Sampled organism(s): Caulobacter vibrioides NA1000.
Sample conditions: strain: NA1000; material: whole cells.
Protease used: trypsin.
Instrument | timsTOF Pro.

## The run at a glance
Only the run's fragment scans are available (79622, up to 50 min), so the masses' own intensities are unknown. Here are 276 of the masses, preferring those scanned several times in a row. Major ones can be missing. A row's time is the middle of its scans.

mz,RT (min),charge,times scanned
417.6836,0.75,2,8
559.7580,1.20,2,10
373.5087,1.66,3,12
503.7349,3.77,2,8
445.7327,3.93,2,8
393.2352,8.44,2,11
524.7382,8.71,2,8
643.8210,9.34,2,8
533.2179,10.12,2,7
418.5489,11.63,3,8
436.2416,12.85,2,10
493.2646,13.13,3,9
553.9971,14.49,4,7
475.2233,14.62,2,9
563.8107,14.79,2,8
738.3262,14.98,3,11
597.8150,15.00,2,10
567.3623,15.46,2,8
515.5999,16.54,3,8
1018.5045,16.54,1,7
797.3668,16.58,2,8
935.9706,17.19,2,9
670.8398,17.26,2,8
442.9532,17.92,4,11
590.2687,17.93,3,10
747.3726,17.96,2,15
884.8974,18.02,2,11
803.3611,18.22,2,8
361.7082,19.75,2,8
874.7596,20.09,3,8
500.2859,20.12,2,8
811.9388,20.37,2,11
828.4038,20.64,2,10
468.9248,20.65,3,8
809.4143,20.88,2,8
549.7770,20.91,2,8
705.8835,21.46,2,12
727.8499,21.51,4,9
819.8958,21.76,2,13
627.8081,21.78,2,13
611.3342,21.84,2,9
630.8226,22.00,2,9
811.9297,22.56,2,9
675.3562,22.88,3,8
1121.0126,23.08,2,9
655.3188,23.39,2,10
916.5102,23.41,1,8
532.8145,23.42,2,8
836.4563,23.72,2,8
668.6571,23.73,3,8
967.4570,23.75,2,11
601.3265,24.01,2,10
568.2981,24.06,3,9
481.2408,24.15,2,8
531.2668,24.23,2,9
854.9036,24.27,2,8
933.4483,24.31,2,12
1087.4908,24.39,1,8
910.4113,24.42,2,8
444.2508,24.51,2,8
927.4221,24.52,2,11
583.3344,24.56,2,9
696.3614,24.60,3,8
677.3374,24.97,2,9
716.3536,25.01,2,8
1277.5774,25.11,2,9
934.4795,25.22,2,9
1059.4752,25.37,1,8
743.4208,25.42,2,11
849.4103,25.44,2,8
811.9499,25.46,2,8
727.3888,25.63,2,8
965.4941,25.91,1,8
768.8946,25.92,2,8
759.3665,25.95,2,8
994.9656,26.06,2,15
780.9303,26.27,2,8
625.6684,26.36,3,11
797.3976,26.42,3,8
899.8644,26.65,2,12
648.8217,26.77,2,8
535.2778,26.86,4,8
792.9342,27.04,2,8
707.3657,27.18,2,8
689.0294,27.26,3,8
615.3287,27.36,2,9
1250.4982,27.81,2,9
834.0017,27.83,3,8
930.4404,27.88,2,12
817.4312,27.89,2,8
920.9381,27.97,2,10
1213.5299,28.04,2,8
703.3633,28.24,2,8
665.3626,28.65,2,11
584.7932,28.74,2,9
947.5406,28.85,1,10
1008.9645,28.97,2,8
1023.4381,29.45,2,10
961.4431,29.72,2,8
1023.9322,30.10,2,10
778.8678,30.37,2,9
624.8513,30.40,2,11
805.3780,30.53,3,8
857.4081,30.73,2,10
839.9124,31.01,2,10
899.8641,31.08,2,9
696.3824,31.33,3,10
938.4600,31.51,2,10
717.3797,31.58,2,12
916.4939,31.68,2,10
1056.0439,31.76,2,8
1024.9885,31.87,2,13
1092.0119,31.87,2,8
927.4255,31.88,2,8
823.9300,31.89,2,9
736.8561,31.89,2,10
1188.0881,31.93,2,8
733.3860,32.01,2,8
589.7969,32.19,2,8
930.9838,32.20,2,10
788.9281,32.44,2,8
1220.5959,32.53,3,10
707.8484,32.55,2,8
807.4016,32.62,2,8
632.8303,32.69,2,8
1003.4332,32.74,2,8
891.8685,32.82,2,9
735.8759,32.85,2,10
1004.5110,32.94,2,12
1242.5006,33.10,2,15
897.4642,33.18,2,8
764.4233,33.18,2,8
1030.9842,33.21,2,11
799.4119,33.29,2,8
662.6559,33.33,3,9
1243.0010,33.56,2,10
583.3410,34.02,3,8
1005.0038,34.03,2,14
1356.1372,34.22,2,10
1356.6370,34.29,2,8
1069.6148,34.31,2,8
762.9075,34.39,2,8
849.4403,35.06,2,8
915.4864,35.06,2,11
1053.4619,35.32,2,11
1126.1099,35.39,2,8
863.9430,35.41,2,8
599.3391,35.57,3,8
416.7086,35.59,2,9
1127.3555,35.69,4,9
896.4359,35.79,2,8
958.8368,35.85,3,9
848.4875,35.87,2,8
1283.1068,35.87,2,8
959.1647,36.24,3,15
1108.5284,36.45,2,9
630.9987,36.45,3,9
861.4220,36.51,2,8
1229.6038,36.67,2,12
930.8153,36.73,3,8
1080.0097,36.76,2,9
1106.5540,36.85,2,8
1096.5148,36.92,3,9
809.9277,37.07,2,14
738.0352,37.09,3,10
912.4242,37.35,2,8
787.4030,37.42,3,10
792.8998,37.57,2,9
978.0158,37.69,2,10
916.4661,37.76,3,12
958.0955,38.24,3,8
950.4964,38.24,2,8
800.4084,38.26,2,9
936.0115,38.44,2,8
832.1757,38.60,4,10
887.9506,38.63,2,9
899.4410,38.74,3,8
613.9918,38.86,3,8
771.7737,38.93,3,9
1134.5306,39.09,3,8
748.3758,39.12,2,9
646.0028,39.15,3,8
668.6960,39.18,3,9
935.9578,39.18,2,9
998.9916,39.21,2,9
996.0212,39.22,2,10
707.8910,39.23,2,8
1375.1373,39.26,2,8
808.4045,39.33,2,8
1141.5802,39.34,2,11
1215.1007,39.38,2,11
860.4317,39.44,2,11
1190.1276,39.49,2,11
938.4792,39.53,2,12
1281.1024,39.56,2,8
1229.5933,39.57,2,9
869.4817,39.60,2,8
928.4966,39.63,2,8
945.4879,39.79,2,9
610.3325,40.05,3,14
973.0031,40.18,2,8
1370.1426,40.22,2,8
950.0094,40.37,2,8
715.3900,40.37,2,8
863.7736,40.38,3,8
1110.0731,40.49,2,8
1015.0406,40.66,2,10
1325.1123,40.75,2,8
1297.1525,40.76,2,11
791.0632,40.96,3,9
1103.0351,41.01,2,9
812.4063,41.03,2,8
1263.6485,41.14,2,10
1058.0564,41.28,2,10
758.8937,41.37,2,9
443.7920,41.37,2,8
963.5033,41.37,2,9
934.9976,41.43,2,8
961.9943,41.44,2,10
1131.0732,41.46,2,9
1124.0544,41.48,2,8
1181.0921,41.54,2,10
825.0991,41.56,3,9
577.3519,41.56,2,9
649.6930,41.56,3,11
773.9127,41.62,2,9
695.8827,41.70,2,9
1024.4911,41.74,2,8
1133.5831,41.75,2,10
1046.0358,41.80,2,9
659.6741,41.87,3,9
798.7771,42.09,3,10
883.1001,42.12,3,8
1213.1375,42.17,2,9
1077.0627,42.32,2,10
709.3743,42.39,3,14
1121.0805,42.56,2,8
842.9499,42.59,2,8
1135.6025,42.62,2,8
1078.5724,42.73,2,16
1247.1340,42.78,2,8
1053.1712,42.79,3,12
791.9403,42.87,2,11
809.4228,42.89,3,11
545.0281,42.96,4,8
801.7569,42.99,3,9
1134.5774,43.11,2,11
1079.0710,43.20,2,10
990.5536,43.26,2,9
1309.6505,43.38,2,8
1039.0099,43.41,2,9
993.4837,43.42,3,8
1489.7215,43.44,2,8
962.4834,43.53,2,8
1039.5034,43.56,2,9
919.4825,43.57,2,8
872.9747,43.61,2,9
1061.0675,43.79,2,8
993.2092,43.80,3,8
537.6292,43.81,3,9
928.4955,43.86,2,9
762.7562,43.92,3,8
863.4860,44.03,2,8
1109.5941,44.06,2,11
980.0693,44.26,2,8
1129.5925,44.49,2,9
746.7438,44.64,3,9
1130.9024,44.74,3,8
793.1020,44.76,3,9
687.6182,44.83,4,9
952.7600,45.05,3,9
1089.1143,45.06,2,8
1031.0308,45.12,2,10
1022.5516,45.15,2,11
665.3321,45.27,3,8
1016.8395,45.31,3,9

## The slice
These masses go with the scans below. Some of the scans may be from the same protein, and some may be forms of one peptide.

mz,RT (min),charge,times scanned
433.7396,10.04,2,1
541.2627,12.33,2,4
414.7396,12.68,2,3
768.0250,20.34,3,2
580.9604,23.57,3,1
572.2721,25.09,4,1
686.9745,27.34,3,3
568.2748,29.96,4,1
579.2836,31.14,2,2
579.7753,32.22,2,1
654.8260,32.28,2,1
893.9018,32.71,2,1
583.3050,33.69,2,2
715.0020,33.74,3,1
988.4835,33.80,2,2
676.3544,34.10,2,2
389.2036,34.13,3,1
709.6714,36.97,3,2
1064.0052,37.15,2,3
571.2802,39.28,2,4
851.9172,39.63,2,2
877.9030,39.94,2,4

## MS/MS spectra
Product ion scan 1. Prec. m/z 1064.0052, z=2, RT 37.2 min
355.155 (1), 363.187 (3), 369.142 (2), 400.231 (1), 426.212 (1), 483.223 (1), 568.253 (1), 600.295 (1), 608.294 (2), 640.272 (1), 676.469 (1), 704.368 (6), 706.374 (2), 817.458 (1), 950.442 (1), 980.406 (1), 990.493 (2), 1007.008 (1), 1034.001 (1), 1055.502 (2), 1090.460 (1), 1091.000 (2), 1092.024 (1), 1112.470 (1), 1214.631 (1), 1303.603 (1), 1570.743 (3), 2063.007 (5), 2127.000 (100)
Putative peptide: DIKEQDVYM(+15.99)GDIPLMTDK
Match probability: 60%
Identified fragments:
  363.187 y3 +TDK
  704.368 y6 +PLM
  817.458 y7 +I
  1055.502 p-NH3²⁺
  2127.000 p

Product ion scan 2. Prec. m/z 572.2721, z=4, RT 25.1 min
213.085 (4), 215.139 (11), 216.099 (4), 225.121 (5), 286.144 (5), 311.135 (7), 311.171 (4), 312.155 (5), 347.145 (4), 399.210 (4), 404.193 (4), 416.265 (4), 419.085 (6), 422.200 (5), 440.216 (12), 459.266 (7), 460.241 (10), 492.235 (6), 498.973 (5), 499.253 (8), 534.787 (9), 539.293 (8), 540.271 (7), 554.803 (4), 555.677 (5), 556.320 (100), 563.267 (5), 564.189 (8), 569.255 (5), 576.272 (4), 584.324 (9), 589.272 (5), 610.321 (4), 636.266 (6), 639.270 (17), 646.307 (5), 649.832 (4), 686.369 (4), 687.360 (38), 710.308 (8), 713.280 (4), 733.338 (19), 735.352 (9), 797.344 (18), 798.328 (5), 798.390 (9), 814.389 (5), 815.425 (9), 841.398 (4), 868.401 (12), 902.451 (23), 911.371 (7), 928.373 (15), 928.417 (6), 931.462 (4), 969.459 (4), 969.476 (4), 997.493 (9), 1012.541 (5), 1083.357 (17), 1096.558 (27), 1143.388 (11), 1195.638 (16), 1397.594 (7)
Putative peptide: VKDGKPQDEVVYMSAM(+15.99)EESK
Match probability: 90%
Identified fragments:
  492.235 y4
  639.270 y5 +M(+15.99)
  710.308 y6 +A
  797.344 y7 +S
  928.373 y8 +M
  997.493 b9
  499.253 b9²⁺
  1096.558 b10 +V
  1195.638 b11 +V
  399.210 b11³⁺
  311.135 y5-H2O²⁺
  646.307 y6-CH4SO
  347.145 y6-NH3²⁺
  733.338 y7-CH4SO
  540.271 b10-NH3²⁺
  569.255 int. PQDEV

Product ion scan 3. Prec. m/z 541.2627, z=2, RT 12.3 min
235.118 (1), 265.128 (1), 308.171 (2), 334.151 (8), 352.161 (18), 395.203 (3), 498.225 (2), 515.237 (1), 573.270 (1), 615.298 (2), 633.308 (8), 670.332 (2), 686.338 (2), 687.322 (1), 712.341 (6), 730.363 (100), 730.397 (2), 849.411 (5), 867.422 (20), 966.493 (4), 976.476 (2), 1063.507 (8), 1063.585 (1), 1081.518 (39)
Putative peptide: DVHPTHYGR
Match probability: 99%
Identified fragments:
  395.203 y3 +YGR
  633.308 y5 +TH
  730.363 y6 +P
  867.422 y7 +H
  966.493 y8 +V
  352.161 b3 +DVH
  687.322 b6 +PTH
  515.237 y4-NH3
  615.298 y5-H2O
  849.411 y7-H2O
  334.151 b3-H2O
  1081.518 p
  235.118 int. HP

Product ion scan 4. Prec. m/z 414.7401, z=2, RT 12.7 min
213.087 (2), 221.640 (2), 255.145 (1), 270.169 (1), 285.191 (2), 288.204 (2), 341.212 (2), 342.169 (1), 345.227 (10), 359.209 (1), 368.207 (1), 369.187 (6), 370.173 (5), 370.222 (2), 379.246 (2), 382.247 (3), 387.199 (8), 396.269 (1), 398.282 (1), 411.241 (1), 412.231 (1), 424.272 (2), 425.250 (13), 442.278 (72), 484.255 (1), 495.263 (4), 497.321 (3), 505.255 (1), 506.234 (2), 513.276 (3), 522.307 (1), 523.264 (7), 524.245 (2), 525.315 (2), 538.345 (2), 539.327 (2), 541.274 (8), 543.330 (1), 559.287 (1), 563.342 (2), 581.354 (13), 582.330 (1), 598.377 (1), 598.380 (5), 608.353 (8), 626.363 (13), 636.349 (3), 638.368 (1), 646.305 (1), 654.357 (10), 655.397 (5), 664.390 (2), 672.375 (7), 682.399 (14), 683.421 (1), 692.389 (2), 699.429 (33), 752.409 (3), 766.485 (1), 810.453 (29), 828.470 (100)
Putative peptide: ETRPGLR
Match probability: 99%
Identified fragments:
  288.204 y2 +LR
  345.227 y3 +G
  442.278 y4 +P
  221.640 y4²⁺
  598.377 y5 +R
  699.429 y6 +T
  387.199 b3 +ETR
  484.255 b4 +P
  541.274 b5 +G
  654.357 b6 +L
  425.250 y4-NH3
  581.354 y5-NH3
  682.399 y6-NH3
  341.212 y6-H2O²⁺
  213.087 b2-H2O
  369.187 b3-H2O
  370.173 b3-NH3
  523.264 b5-H2O
  524.245 b5-NH3
  636.349 b6-H2O
  359.209 a3
  513.276 a5
  626.363 a6
  828.470 p
  412.231 int. TRPG

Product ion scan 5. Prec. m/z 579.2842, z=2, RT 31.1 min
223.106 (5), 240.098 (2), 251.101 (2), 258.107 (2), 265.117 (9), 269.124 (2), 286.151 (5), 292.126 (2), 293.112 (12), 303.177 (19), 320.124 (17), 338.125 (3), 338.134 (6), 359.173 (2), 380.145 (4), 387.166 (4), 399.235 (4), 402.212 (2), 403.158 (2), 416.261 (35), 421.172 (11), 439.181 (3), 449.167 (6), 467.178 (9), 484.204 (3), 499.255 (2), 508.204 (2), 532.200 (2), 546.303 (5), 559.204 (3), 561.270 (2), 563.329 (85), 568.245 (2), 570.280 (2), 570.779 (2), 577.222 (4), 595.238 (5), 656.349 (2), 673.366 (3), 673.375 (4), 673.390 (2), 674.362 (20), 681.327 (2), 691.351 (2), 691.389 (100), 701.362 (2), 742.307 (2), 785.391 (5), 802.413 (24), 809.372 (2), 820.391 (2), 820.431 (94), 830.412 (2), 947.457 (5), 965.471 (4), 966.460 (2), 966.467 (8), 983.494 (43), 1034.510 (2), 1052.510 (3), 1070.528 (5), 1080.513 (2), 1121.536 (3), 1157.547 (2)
Putative peptide: SSYEQFLQR
Match probability: 99%
Identified fragments:
  303.177 y2 +QR
  416.261 y3 +L
  563.329 y4 +F
  691.389 y5 +Q
  820.431 y6 +E
  983.494 y7 +Y
  1070.528 y8 +S
  338.134 b3 +SSY
  467.178 b4 +E
  595.238 b5 +Q
  742.307 b6 +F
  286.151 y2-NH3
  399.235 y3-NH3
  546.303 y4-NH3
  674.362 y5-NH3
  966.467 y7-NH3
  1052.510 y8-H2O
  320.124 b3-H2O
  449.167 b4-H2O
  577.222 b5-H2O
  439.181 a4
  570.280 p-H2O²⁺
  223.106 int. SY-CO
  240.098 int. EQ-H2O
  251.101 int. SY
  258.107 int. EQ
  265.117 int. YE-CO
  293.112 int. YE
  380.145 int. SYE
  421.172 int. YEQ
  508.204 int. SYEQ
  570.779 p-H2O²⁺+i

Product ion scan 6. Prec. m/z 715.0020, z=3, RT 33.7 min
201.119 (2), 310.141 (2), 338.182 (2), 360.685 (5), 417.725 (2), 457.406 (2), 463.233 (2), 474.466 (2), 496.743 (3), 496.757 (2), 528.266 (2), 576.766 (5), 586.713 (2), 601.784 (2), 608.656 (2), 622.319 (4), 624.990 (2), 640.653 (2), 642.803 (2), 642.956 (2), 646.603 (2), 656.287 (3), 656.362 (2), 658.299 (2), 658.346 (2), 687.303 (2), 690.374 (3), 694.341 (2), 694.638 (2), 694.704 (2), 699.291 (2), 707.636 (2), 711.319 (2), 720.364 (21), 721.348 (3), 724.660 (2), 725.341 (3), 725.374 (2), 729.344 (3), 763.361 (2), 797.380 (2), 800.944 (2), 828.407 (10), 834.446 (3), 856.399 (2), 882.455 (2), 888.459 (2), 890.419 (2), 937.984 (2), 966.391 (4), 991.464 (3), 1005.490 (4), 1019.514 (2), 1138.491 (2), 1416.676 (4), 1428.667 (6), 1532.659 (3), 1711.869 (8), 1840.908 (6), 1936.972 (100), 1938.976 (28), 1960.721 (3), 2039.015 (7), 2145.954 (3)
Putative peptide: DIKEQDVYM(+15.99)GDIPLM(+15.99)TDK
Match probability: 90%
Identified fragments:
  720.364 y6
  360.685 y6²⁺
  1005.490 y9 +GDI
  576.766 y10²⁺ +M(+15.99)
  658.299 y11²⁺ +Y
  729.344 b6
  828.407 b7 +V
  991.464 b8 +Y
  1138.491 b9 +M(+15.99)
  656.362 y6-CH4SO
  711.319 b6-H2O

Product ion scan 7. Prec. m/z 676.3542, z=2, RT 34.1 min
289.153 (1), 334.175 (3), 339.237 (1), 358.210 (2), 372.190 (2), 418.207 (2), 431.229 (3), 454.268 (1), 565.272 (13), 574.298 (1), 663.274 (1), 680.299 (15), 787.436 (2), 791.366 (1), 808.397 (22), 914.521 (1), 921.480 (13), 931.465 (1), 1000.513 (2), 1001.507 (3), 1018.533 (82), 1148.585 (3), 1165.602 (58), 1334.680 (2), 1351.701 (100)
Putative peptide: SVFPIKDFNER
Match probability: 99%
Identified fragments:
  418.207 y3 +NER
  565.272 y4 +F
  680.299 y5 +D
  808.397 y6 +K
  921.480 y7 +I
  1018.533 y8 +P
  1165.602 y9 +F
  334.175 b3 +SVF
  431.229 b4 +P
  787.436 b7 +IKD
  663.274 y5-NH3
  791.366 y6-NH3
  1000.513 y8-H2O
  1001.507 y8-NH3
  1148.585 y9-NH3
  574.298 y9-H2O²⁺
  1351.701 p
  339.237 int. PIK
  358.210 int. FPI
  454.268 int. PIKD

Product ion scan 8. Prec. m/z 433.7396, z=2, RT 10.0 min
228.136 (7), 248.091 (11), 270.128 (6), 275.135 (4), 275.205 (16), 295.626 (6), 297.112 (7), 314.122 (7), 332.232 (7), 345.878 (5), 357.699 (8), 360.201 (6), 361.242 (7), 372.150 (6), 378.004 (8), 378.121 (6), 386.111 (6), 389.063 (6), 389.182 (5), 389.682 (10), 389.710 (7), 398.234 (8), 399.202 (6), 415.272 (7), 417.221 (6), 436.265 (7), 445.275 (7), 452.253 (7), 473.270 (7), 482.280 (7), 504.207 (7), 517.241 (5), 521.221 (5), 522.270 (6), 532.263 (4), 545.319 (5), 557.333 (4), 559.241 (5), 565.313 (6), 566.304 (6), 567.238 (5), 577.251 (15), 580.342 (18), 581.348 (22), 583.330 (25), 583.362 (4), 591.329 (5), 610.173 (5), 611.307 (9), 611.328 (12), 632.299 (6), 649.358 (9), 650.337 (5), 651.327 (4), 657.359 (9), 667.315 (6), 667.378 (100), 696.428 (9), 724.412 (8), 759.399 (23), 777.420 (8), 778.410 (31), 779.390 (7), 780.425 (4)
Putative peptide: AQSFTGKK
Match probability: 98%
Identified fragments:
  275.205 y2 +KK
  332.232 y3 +G
  580.342 y5 +FT
  667.378 y6 +S
  415.272 y4-H2O
  649.358 y6-H2O
  777.420 y7-H2O
  778.410 y7-NH3
  389.710 y7-NH3²⁺
  517.241 b5-H2O

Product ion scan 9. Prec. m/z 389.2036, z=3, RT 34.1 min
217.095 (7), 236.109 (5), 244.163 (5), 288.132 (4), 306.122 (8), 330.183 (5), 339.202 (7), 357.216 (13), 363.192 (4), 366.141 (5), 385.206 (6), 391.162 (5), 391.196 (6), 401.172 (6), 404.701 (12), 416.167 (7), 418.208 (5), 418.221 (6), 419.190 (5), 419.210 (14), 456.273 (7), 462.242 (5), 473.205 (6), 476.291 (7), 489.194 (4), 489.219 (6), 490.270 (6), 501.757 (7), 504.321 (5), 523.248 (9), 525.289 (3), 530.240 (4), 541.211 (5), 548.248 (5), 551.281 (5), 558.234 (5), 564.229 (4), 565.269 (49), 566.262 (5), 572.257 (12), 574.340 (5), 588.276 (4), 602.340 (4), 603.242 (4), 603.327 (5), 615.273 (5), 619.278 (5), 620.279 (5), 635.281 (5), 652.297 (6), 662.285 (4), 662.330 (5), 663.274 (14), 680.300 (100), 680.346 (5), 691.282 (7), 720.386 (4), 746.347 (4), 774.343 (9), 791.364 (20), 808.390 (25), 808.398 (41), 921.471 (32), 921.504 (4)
Relative to scan 7, this peptide measures about 186.10 Da lighter. Recurring here: that scan's y3, y4, y5, y6 and y7.
Putative peptide: FPIKDFNER
Match probability: 99%
Identified fragments:
  418.208 y3 +NER
  565.269 y4 +F
  680.300 y5 +D
  808.398 y6 +K
  404.701 y6²⁺
  921.471 y7 +I
  401.172 y3-NH3
  548.248 y4-NH3
  662.285 y5-H2O
  663.274 y5-NH3
  791.364 y6-NH3
  357.216 int. IKD
  391.162 int. FNE
  391.196 int. KDF

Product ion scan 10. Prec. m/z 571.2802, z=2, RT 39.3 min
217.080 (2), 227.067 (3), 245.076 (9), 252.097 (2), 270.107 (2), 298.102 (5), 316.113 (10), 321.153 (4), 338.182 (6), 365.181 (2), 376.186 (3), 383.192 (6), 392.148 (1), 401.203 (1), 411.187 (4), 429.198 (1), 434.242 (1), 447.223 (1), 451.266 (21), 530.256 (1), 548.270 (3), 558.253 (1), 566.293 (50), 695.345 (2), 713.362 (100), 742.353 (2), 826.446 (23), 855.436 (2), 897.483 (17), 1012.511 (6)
Putative peptide: EDALFDIYR
Match probability: 99%
Identified fragments:
  338.182 y2 +YR
  451.266 y3 +I
  566.293 y4 +D
  713.362 y5 +F
  826.446 y6 +L
  897.483 y7 +A
  1012.511 y8 +D
  245.076 b2 +ED
  316.113 b3 +A
  429.198 b4 +L
  321.153 y2-NH3
  434.242 y3-NH3
  695.345 y5-H2O
  227.067 b2-H2O
  298.102 b3-H2O
  411.187 b4-H2O
  558.253 b5-H2O
  217.080 a2
  401.203 a4
  376.186 int. LFD
  447.223 int. DALF

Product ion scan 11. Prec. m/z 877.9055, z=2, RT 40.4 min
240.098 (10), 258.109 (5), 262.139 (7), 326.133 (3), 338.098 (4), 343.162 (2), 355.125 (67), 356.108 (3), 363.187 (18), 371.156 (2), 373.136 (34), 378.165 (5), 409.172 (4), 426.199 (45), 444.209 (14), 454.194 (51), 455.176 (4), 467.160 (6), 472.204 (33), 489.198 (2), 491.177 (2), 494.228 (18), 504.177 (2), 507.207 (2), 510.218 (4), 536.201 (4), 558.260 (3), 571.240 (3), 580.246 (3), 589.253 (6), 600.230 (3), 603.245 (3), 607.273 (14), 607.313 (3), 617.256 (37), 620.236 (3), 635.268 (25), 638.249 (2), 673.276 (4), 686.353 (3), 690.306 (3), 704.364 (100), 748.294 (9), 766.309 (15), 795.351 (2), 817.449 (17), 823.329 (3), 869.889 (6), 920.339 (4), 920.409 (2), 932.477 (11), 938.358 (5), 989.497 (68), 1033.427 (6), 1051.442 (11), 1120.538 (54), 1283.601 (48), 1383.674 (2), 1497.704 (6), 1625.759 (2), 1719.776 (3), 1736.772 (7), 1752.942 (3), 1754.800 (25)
Putative peptide: EQDVYMGDIPLMTDK
Match probability: 99%
Identified fragments:
  262.139 y2 +DK
  363.187 y3 +T
  494.228 y4 +M
  607.313 y5 +L
  704.364 y6 +P
  817.449 y7 +I
  932.477 y8 +D
  989.497 y9 +G
  1120.538 y10 +M
  1283.601 y11 +Y
  1497.704 y13 +DV
  1625.759 y14 +Q
  258.109 b2 +EQ
  373.136 b3 +D
  472.204 b4 +V
  635.268 b5 +Y
  766.309 b6 +M
  823.329 b7 +G
  938.358 b8 +D
  1051.442 b9 +I
  686.353 y6-H2O
  240.098 b2-H2O
  355.125 b3-H2O
  356.108 b3-NH3
  454.194 b4-H2O
  455.176 b4-NH3
  617.256 b5-H2O
  748.294 b6-H2O
  920.339 b8-H2O
  1033.427 b9-H2O
  444.209 a4
  607.273 a5
  1754.800 p
  343.162 int. QDV
  378.165 int. DVY
  467.160 int. YMGD
  558.260 int. PLMTD

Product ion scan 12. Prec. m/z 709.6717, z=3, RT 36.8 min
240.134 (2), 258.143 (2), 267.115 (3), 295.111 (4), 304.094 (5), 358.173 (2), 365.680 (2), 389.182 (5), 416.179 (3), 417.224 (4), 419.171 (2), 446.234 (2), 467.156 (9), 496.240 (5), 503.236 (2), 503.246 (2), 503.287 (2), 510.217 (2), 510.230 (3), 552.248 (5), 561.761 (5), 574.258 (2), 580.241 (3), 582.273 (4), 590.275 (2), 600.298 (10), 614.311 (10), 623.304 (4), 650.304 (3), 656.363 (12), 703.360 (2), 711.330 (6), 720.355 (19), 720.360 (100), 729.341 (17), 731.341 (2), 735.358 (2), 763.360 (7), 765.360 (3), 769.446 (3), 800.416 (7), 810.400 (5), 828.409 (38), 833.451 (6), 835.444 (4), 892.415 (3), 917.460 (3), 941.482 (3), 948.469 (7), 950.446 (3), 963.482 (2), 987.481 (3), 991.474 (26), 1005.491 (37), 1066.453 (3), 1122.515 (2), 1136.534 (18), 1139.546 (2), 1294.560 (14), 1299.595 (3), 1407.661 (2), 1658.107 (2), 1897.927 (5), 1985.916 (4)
Against scan 6, this peptide measures about 15.99 Da lighter. The peaks in common include that scan's b6, b7, b8, y6 and y9. Moved by the same mass, divided by the ion's charge: scan 6's b9 to 1122.515, y11²⁺ to 650.304.
Putative peptide: DIKEQDVYMGDIPLM(+15.99)TDK
Match probability: 99%
Identified fragments:
  510.217 y4
  623.304 y5 +L
  720.360 y6 +P
  833.451 y7 +I
  417.224 y7²⁺
  948.469 y8 +D
  1005.491 y9 +G
  503.246 y9²⁺
  1136.534 y10 +M
  1299.595 y11 +Y
  650.304 y11²⁺
  614.311 b5
  729.341 b6 +D
  828.409 b7 +V
  991.474 b8 +Y
  496.240 b8²⁺
  1122.515 b9 +M
  561.761 b9²⁺
  590.275 b10²⁺ +G
  1294.560 b11 +D
  1407.661 b12 +I
  656.363 y6-CH4SO
  769.446 y7-CH4SO
  987.481 y9-H2O
  711.330 b6-H2O
  810.400 b7-H2O
  800.416 a7
  963.482 a8
  240.134 int. KE-H2O
  258.143 int. KE
  267.115 int. YM-CO
  295.111 int. YM
  304.094 int. MGD
  467.156 int. YMGD
  574.258 int. PLM(+15.99)TD

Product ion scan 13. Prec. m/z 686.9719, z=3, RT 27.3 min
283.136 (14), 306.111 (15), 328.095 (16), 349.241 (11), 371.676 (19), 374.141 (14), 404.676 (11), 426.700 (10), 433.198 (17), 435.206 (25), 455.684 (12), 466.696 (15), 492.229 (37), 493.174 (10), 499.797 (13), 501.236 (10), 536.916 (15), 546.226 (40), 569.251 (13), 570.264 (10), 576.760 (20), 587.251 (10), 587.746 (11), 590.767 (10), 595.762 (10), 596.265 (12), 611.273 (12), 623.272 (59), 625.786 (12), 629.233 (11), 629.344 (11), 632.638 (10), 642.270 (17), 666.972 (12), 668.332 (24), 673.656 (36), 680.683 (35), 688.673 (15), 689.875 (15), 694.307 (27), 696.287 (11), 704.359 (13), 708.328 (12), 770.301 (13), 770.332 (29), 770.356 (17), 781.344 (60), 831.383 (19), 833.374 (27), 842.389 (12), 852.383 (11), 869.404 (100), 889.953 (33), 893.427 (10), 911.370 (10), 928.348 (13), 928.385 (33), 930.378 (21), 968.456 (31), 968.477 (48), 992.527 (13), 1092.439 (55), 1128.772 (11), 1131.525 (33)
Compared with scan 2, this peptide measures about 227.17 Da lighter. The peaks in common include scan 2's y4 and y8. Shifted by that mass: that scan's b9 to 770.332 (b7 here), b10 to 869.404 (b8 here), b11 to 968.477 (b9 here).
Putative peptide: DGKPQDEVVYM(+15.99)SAMEESK
Match probability: 90%
Identified fragments:
  492.229 y4
  623.272 y5 +M
  694.307 y6 +A
  781.344 y7 +S
  928.385 y8 +M(+15.99)
  546.226 y9²⁺ +Y
  595.762 y10²⁺ +V
  770.332 b7
  869.404 b8 +V
  435.206 b8²⁺
  968.477 b9 +V
  1131.525 b10 +Y
  455.684 y8-H2O²⁺
  587.251 y10-NH3²⁺
  283.136 b3-H2O
  852.383 b8-NH3
  306.111 int. M(+15.99)SA
  668.332 int. PQDEVV
  596.265 y10²⁺+i

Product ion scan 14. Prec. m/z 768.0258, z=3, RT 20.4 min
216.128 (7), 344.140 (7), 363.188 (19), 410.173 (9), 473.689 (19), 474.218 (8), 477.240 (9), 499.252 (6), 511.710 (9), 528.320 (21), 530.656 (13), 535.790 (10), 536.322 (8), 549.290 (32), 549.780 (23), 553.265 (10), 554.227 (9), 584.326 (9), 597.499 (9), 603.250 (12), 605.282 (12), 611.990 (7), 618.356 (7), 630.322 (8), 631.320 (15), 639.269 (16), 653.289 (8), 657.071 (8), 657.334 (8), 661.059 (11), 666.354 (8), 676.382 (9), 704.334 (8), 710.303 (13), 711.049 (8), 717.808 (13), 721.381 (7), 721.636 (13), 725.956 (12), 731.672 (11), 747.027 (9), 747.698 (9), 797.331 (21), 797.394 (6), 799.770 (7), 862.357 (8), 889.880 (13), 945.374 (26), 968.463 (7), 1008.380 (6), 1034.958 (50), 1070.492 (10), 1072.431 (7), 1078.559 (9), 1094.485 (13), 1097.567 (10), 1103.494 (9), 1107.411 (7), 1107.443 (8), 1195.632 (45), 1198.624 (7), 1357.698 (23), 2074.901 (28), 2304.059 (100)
Compared with scan 2, this peptide measures about 16.00 Da heavier. Shared peaks include that scan's b9²⁺, b11, y5, y6 and y7.
Putative peptide: VKDGKPQDEVVYM(+15.99)SAM(+15.99)EESK
Match probability: 99%
Identified fragments:
  363.188 y3 +ESK
  639.269 y5 +M(+15.99)E
  710.303 y6 +A
  797.331 y7 +S
  1107.443 y9 +YM(+15.99)
  554.227 y9²⁺
  653.289 y11²⁺ +VV
  717.808 y12²⁺ +E
  2074.901 y18
  528.320 b5
  499.252 b9²⁺
  1195.632 b11 +VV
  1034.958 b18²⁺
  474.218 y4-H2O
  1078.559 b10-H2O
  410.173 int. VYM(+15.99)

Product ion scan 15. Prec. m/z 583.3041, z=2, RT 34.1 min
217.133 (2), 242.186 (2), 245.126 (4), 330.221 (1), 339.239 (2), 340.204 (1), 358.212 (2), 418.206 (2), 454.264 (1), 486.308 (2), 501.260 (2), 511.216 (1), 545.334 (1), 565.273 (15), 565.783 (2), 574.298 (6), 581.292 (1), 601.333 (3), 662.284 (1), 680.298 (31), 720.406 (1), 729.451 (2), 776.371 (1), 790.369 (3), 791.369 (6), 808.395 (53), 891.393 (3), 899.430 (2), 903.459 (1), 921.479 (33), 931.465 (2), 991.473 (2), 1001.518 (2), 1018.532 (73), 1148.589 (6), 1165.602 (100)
The same neutral mass as scan 9, at another charge and at about the same time. Shared peaks include that scan's y3, y4, y5, y6 and y7.
Putative peptide: FPIKDFNER
Match probability: 99%
Identified fragments:
  418.206 y3 +NER
  565.273 y4 +F
  680.298 y5 +D
  808.395 y6 +K
  921.479 y7 +I
  1018.532 y8 +P
  245.126 b2 +FP
  358.212 b3 +I
  486.308 b4 +K
  601.333 b5 +D
  662.284 y5-H2O
  791.369 y6-NH3
  903.459 y7-H2O
  501.260 y8-NH3²⁺
  340.204 b3-H2O
  217.133 a2
  330.221 a3
  574.298 p-H2O²⁺
  1165.602 p
  242.186 int. IK
  339.239 int. PIK
  454.264 int. PIKD

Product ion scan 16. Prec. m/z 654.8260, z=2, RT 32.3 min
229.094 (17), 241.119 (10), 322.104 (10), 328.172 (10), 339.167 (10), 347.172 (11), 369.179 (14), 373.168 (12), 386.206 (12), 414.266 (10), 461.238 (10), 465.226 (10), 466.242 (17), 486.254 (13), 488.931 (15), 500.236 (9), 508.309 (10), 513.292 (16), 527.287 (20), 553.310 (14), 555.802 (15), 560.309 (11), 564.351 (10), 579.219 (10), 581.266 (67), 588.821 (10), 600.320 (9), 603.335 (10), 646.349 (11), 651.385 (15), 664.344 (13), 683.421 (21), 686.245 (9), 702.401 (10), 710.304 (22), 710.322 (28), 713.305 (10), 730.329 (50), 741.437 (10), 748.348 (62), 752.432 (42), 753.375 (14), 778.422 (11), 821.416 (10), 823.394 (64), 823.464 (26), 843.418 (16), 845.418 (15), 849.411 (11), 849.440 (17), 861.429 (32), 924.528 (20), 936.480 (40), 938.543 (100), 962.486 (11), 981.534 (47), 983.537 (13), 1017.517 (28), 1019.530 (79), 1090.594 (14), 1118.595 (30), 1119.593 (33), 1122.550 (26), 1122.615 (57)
Putative peptide: SVGELLEN(+0.98)QYR
Match probability: 95%
Identified fragments:
  466.242 y3 +QYR
  581.266 y4 +N(+0.98)
  710.304 y5 +E
  823.394 y6 +L
  936.480 y7 +L
  1122.550 y9 +GE
  373.168 b4
  486.254 b5 +L
  843.418 b8 +LEN(+0.98)

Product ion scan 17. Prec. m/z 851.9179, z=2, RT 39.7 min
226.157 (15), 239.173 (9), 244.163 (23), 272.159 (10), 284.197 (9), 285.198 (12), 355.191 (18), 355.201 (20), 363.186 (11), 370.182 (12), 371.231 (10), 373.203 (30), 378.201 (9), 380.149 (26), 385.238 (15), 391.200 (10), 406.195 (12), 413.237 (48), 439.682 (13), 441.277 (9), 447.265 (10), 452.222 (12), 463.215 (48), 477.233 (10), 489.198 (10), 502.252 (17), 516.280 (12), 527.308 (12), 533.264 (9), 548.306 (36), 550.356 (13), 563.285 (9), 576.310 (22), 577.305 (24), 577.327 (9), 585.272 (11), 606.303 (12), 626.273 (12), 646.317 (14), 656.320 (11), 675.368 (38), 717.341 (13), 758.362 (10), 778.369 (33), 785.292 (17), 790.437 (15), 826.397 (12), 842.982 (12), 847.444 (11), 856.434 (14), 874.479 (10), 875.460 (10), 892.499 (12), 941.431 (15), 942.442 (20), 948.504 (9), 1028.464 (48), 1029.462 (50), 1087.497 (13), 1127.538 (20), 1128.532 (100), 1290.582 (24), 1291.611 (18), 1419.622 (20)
Putative peptide: AVLEYVSYEFEEPK
Match probability: 99%
Identified fragments:
  244.163 y2 +PK
  373.203 y3 +E
  502.252 y4 +E
  778.369 y6 +EF
  941.431 y7 +Y
  1028.464 y8 +S
  1127.538 y9 +V
  1290.582 y10 +Y
  1419.622 y11 +E
  284.197 b3 +AVL
  413.237 b4 +E
  576.310 b5 +Y
  675.368 b6 +V
  226.157 y2-H2O
  355.201 y3-H2O
  758.362 y12-NH3²⁺
  548.306 a5
  380.149 int. SYE
  406.195 int. LEY
  1029.462 y8+i

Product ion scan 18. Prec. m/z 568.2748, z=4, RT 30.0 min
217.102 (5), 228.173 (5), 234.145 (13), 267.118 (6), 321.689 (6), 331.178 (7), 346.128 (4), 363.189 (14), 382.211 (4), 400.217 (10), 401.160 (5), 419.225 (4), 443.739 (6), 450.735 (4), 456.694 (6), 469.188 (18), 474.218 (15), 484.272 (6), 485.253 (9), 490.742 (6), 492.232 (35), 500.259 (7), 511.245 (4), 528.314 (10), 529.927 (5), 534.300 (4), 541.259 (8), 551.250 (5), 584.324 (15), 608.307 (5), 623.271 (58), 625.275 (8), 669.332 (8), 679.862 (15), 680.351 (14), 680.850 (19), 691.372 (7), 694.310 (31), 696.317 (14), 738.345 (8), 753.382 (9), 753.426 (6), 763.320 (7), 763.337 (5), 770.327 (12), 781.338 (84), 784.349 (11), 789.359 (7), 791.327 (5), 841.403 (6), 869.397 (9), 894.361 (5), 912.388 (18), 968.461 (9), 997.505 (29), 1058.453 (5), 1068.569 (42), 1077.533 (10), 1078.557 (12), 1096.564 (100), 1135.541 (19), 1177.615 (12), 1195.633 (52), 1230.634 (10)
Compared with scan 2, this peptide measures about 15.99 Da lighter. Shared peaks include that scan's b9, b10, b11 and y4. Moved by the same mass: that scan's y5 to 623.271, y6 to 694.310, y7 to 781.338, y8 to 912.388.
Putative peptide: VKDGKPQDEVVYMSAMEESK
Match probability: 99%
Identified fragments:
  234.145 y2 +SK
  363.189 y3 +E
  492.232 y4 +E
  623.271 y5 +M
  694.310 y6 +A
  781.338 y7 +S
  912.388 y8 +M
  456.694 y8²⁺
  228.173 b2 +VK
  400.217 b4 +DG
  528.314 b5 +K
  753.426 b7 +PQ
  997.505 b9 +DE
  1096.564 b10 +V
  1195.633 b11 +V
  679.862 b12²⁺ +Y
  474.218 y4-H2O
  763.337 y7-H2O
  894.361 y8-H2O
  382.211 b4-H2O
  490.742 b9-NH3²⁺
  1078.557 b10-H2O
  1177.615 b11-H2O
  1068.569 a10
  1135.541 p²⁺
  346.128 int. EES

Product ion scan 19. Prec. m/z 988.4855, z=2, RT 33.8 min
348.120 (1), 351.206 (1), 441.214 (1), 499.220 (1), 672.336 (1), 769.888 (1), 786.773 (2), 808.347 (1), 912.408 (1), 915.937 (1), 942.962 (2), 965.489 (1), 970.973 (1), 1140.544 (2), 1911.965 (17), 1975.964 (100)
Putative peptide: VMRPGEPPTVEAAEAM(+15.99)FK
Match probability: 60%
Identified fragments:
  441.214 y3 +M(+15.99)FK
  912.408 y8
  965.489 b9
  1975.964 p

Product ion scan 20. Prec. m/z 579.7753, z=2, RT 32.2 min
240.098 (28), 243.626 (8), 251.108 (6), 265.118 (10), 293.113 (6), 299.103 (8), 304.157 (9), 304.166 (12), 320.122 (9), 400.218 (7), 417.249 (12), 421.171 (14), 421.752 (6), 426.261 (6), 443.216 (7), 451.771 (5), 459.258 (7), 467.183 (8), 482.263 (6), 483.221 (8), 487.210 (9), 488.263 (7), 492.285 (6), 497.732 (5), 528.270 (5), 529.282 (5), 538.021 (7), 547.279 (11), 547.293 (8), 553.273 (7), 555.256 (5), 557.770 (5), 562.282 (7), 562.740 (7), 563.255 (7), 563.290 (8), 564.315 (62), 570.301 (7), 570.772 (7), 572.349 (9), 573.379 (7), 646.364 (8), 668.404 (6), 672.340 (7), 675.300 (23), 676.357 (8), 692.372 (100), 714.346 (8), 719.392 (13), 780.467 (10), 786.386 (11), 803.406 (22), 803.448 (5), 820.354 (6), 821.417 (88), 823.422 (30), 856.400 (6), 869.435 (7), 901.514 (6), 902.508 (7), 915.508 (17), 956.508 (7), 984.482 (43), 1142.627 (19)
Against scan 5, this peptide measures about 0.98 Da heavier. The peaks in common include that scan's b4. Moved by the same mass: that scan's y2 to 304.166, y3 to 417.249, y4 to 564.315, y5 to 692.372, y6 to 821.417.
Putative peptide: SSYEQFLQ(+0.98)R
Match probability: 99%
Identified fragments:
  304.166 y2 +Q(+0.98)R
  417.249 y3 +L
  564.315 y4 +F
  692.372 y5 +Q
  821.417 y6 +E
  984.482 y7 +Y
  467.183 b4
  400.218 y3-NH3
  547.293 y4-NH3
  803.406 y6-H2O
  320.122 b3-H2O
  570.772 p-H2O²⁺
  265.118 int. YE-CO
  293.113 int. YE
  421.171 int. YEQ

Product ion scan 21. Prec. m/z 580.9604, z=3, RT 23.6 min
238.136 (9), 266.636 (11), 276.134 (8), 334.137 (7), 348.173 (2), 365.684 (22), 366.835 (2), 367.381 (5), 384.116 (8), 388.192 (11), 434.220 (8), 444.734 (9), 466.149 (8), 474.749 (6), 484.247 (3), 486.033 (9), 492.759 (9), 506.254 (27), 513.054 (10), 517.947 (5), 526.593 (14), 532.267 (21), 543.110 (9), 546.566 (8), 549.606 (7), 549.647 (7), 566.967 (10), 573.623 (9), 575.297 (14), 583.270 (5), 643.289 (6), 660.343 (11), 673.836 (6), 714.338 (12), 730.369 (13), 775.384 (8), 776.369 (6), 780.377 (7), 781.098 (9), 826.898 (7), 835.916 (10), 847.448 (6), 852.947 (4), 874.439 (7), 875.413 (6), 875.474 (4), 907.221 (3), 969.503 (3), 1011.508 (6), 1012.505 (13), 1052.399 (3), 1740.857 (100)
Putative peptide: AGFEVRDVHPTHYGR
Match probability: 99%
Identified fragments:
  532.267 y4
  266.636 y4²⁺
  730.369 y6 +PT
  365.684 y6²⁺
  434.220 y7²⁺ +H
  276.134 b3 +AGF
  660.343 b6 +EVR
  775.384 b7 +D
  388.192 b7²⁺
  874.439 b8 +V
  1011.508 b9 +H
  506.254 b9²⁺
  673.836 b12²⁺ +PTH
  474.749 y8-H2O²⁺
  826.898 y14-NH3²⁺
  1740.857 p

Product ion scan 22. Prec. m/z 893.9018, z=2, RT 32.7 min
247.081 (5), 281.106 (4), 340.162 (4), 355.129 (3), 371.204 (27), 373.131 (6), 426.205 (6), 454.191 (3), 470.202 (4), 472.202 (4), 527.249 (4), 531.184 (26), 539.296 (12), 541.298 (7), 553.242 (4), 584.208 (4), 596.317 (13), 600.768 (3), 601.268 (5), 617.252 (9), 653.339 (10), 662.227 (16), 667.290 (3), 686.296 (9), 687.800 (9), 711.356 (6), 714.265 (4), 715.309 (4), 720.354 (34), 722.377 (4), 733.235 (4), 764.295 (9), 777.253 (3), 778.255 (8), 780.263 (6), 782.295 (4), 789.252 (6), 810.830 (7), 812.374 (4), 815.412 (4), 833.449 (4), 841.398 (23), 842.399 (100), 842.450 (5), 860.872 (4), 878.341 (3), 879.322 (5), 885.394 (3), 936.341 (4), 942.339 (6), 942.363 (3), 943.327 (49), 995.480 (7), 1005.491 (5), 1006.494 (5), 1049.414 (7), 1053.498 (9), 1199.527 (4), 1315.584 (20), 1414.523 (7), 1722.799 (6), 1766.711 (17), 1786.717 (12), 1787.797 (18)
Against scan 11, this peptide measures about 31.99 Da heavier. The peaks in common include that scan's b3 and b4. Moved by the same mass: scan 11's y11 to 1315.584.
Putative peptide: EQDVYM(+15.99)GDIPLM(+15.99)TDK
Match probability: 90%
Identified fragments:
  720.354 y6
  833.449 y7 +I
  1005.491 y9 +GD
  1315.584 y11 +YM(+15.99)
  373.131 b3 +EQD
  472.202 b4 +V
  782.295 b6 +YM(+15.99)
  355.129 b3-H2O
  454.191 b4-H2O
  617.252 b5-H2O
  764.295 b6-H2O
  936.341 b8-H2O
  1049.414 b9-H2O
  885.394 p-NH3²⁺
  1006.494 y9+i

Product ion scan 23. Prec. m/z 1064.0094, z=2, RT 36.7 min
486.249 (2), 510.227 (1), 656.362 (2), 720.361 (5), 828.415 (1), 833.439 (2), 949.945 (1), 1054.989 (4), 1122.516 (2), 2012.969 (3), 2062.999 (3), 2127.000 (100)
Same neutral mass as scan 12, in a different charge state and at about the same time. The peaks in common include scan 12's b7, b9, y4, y6 and y7.
Putative peptide: DIKEQDVYMGDIPLM(+15.99)TDK
Match probability: 90%
Identified fragments:
  510.227 y4
  720.361 y6 +PL
  833.439 y7 +I
  949.945 y16²⁺
  486.249 b4
  828.415 b7 +QDV
  1122.516 b9 +YM
  656.362 y6-CH4SO
  1054.989 p-H2O²⁺
  2127.000 p

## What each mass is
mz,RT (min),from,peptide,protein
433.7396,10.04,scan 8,AQSFTGKK,rpoB
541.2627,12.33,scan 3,DVHPTHYGR,rpoB
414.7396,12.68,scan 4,ETRPGLR,rpoB
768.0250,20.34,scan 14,VKDGKPQDEVVYM(+15.99)SAM(+15.99)EESK,rpoB
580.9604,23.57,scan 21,AGFEVRDVHPTHYGR,rpoB
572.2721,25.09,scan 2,VKDGKPQDEVVYMSAM(+15.99)EESK,rpoB
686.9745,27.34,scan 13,DGKPQDEVVYM(+15.99)SAMEESK,rpoB
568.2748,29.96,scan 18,VKDGKPQDEVVYMSAMEESK,rpoB
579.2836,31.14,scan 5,SSYEQFLQR,rpoB
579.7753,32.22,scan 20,SSYEQFLQ(+0.98)R,rpoB
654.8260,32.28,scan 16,SVGELLEN(+0.98)QYR,rpoB
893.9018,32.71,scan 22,EQDVYM(+15.99)GDIPLM(+15.99)TDK,rpoB
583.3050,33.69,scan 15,FPIKDFNER,rpoB
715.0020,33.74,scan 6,DIKEQDVYM(+15.99)GDIPLM(+15.99)TDK,rpoB
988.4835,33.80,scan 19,VMRPGEPPTVEAAEAM(+15.99)FK (uncertain),"rpoB, if the peptide is right"
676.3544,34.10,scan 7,SVFPIKDFNER,rpoB
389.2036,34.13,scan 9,FPIKDFNER,rpoB
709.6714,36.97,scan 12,DIKEQDVYMGDIPLM(+15.99)TDK,rpoB
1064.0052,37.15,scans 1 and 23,DIKEQDVYMGDIPLM(+15.99)TDK,rpoB
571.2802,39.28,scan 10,EDALFDIYR,rpoB
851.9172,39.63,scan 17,AVLEYVSYEFEEPK,rpoB
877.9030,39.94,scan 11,EQDVYMGDIPLMTDK,rpoB

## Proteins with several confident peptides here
- Scans 2, 3, 4, 5, 6, 7, 8, 9, 10, 11, 12, 13, 14, 15, 16, 17, 18, 20, 21, 22 and 23: 14 peptides of DNA-directed RNA polymerase subunit beta (rpoB, B8GZW7). These scans cover residues 2-9, 33-48, 59-83, 122-139, 368-376, 463-473, 551-565 and 602-621 of its 1356 residues. Scans 1 and 19 may belong here too.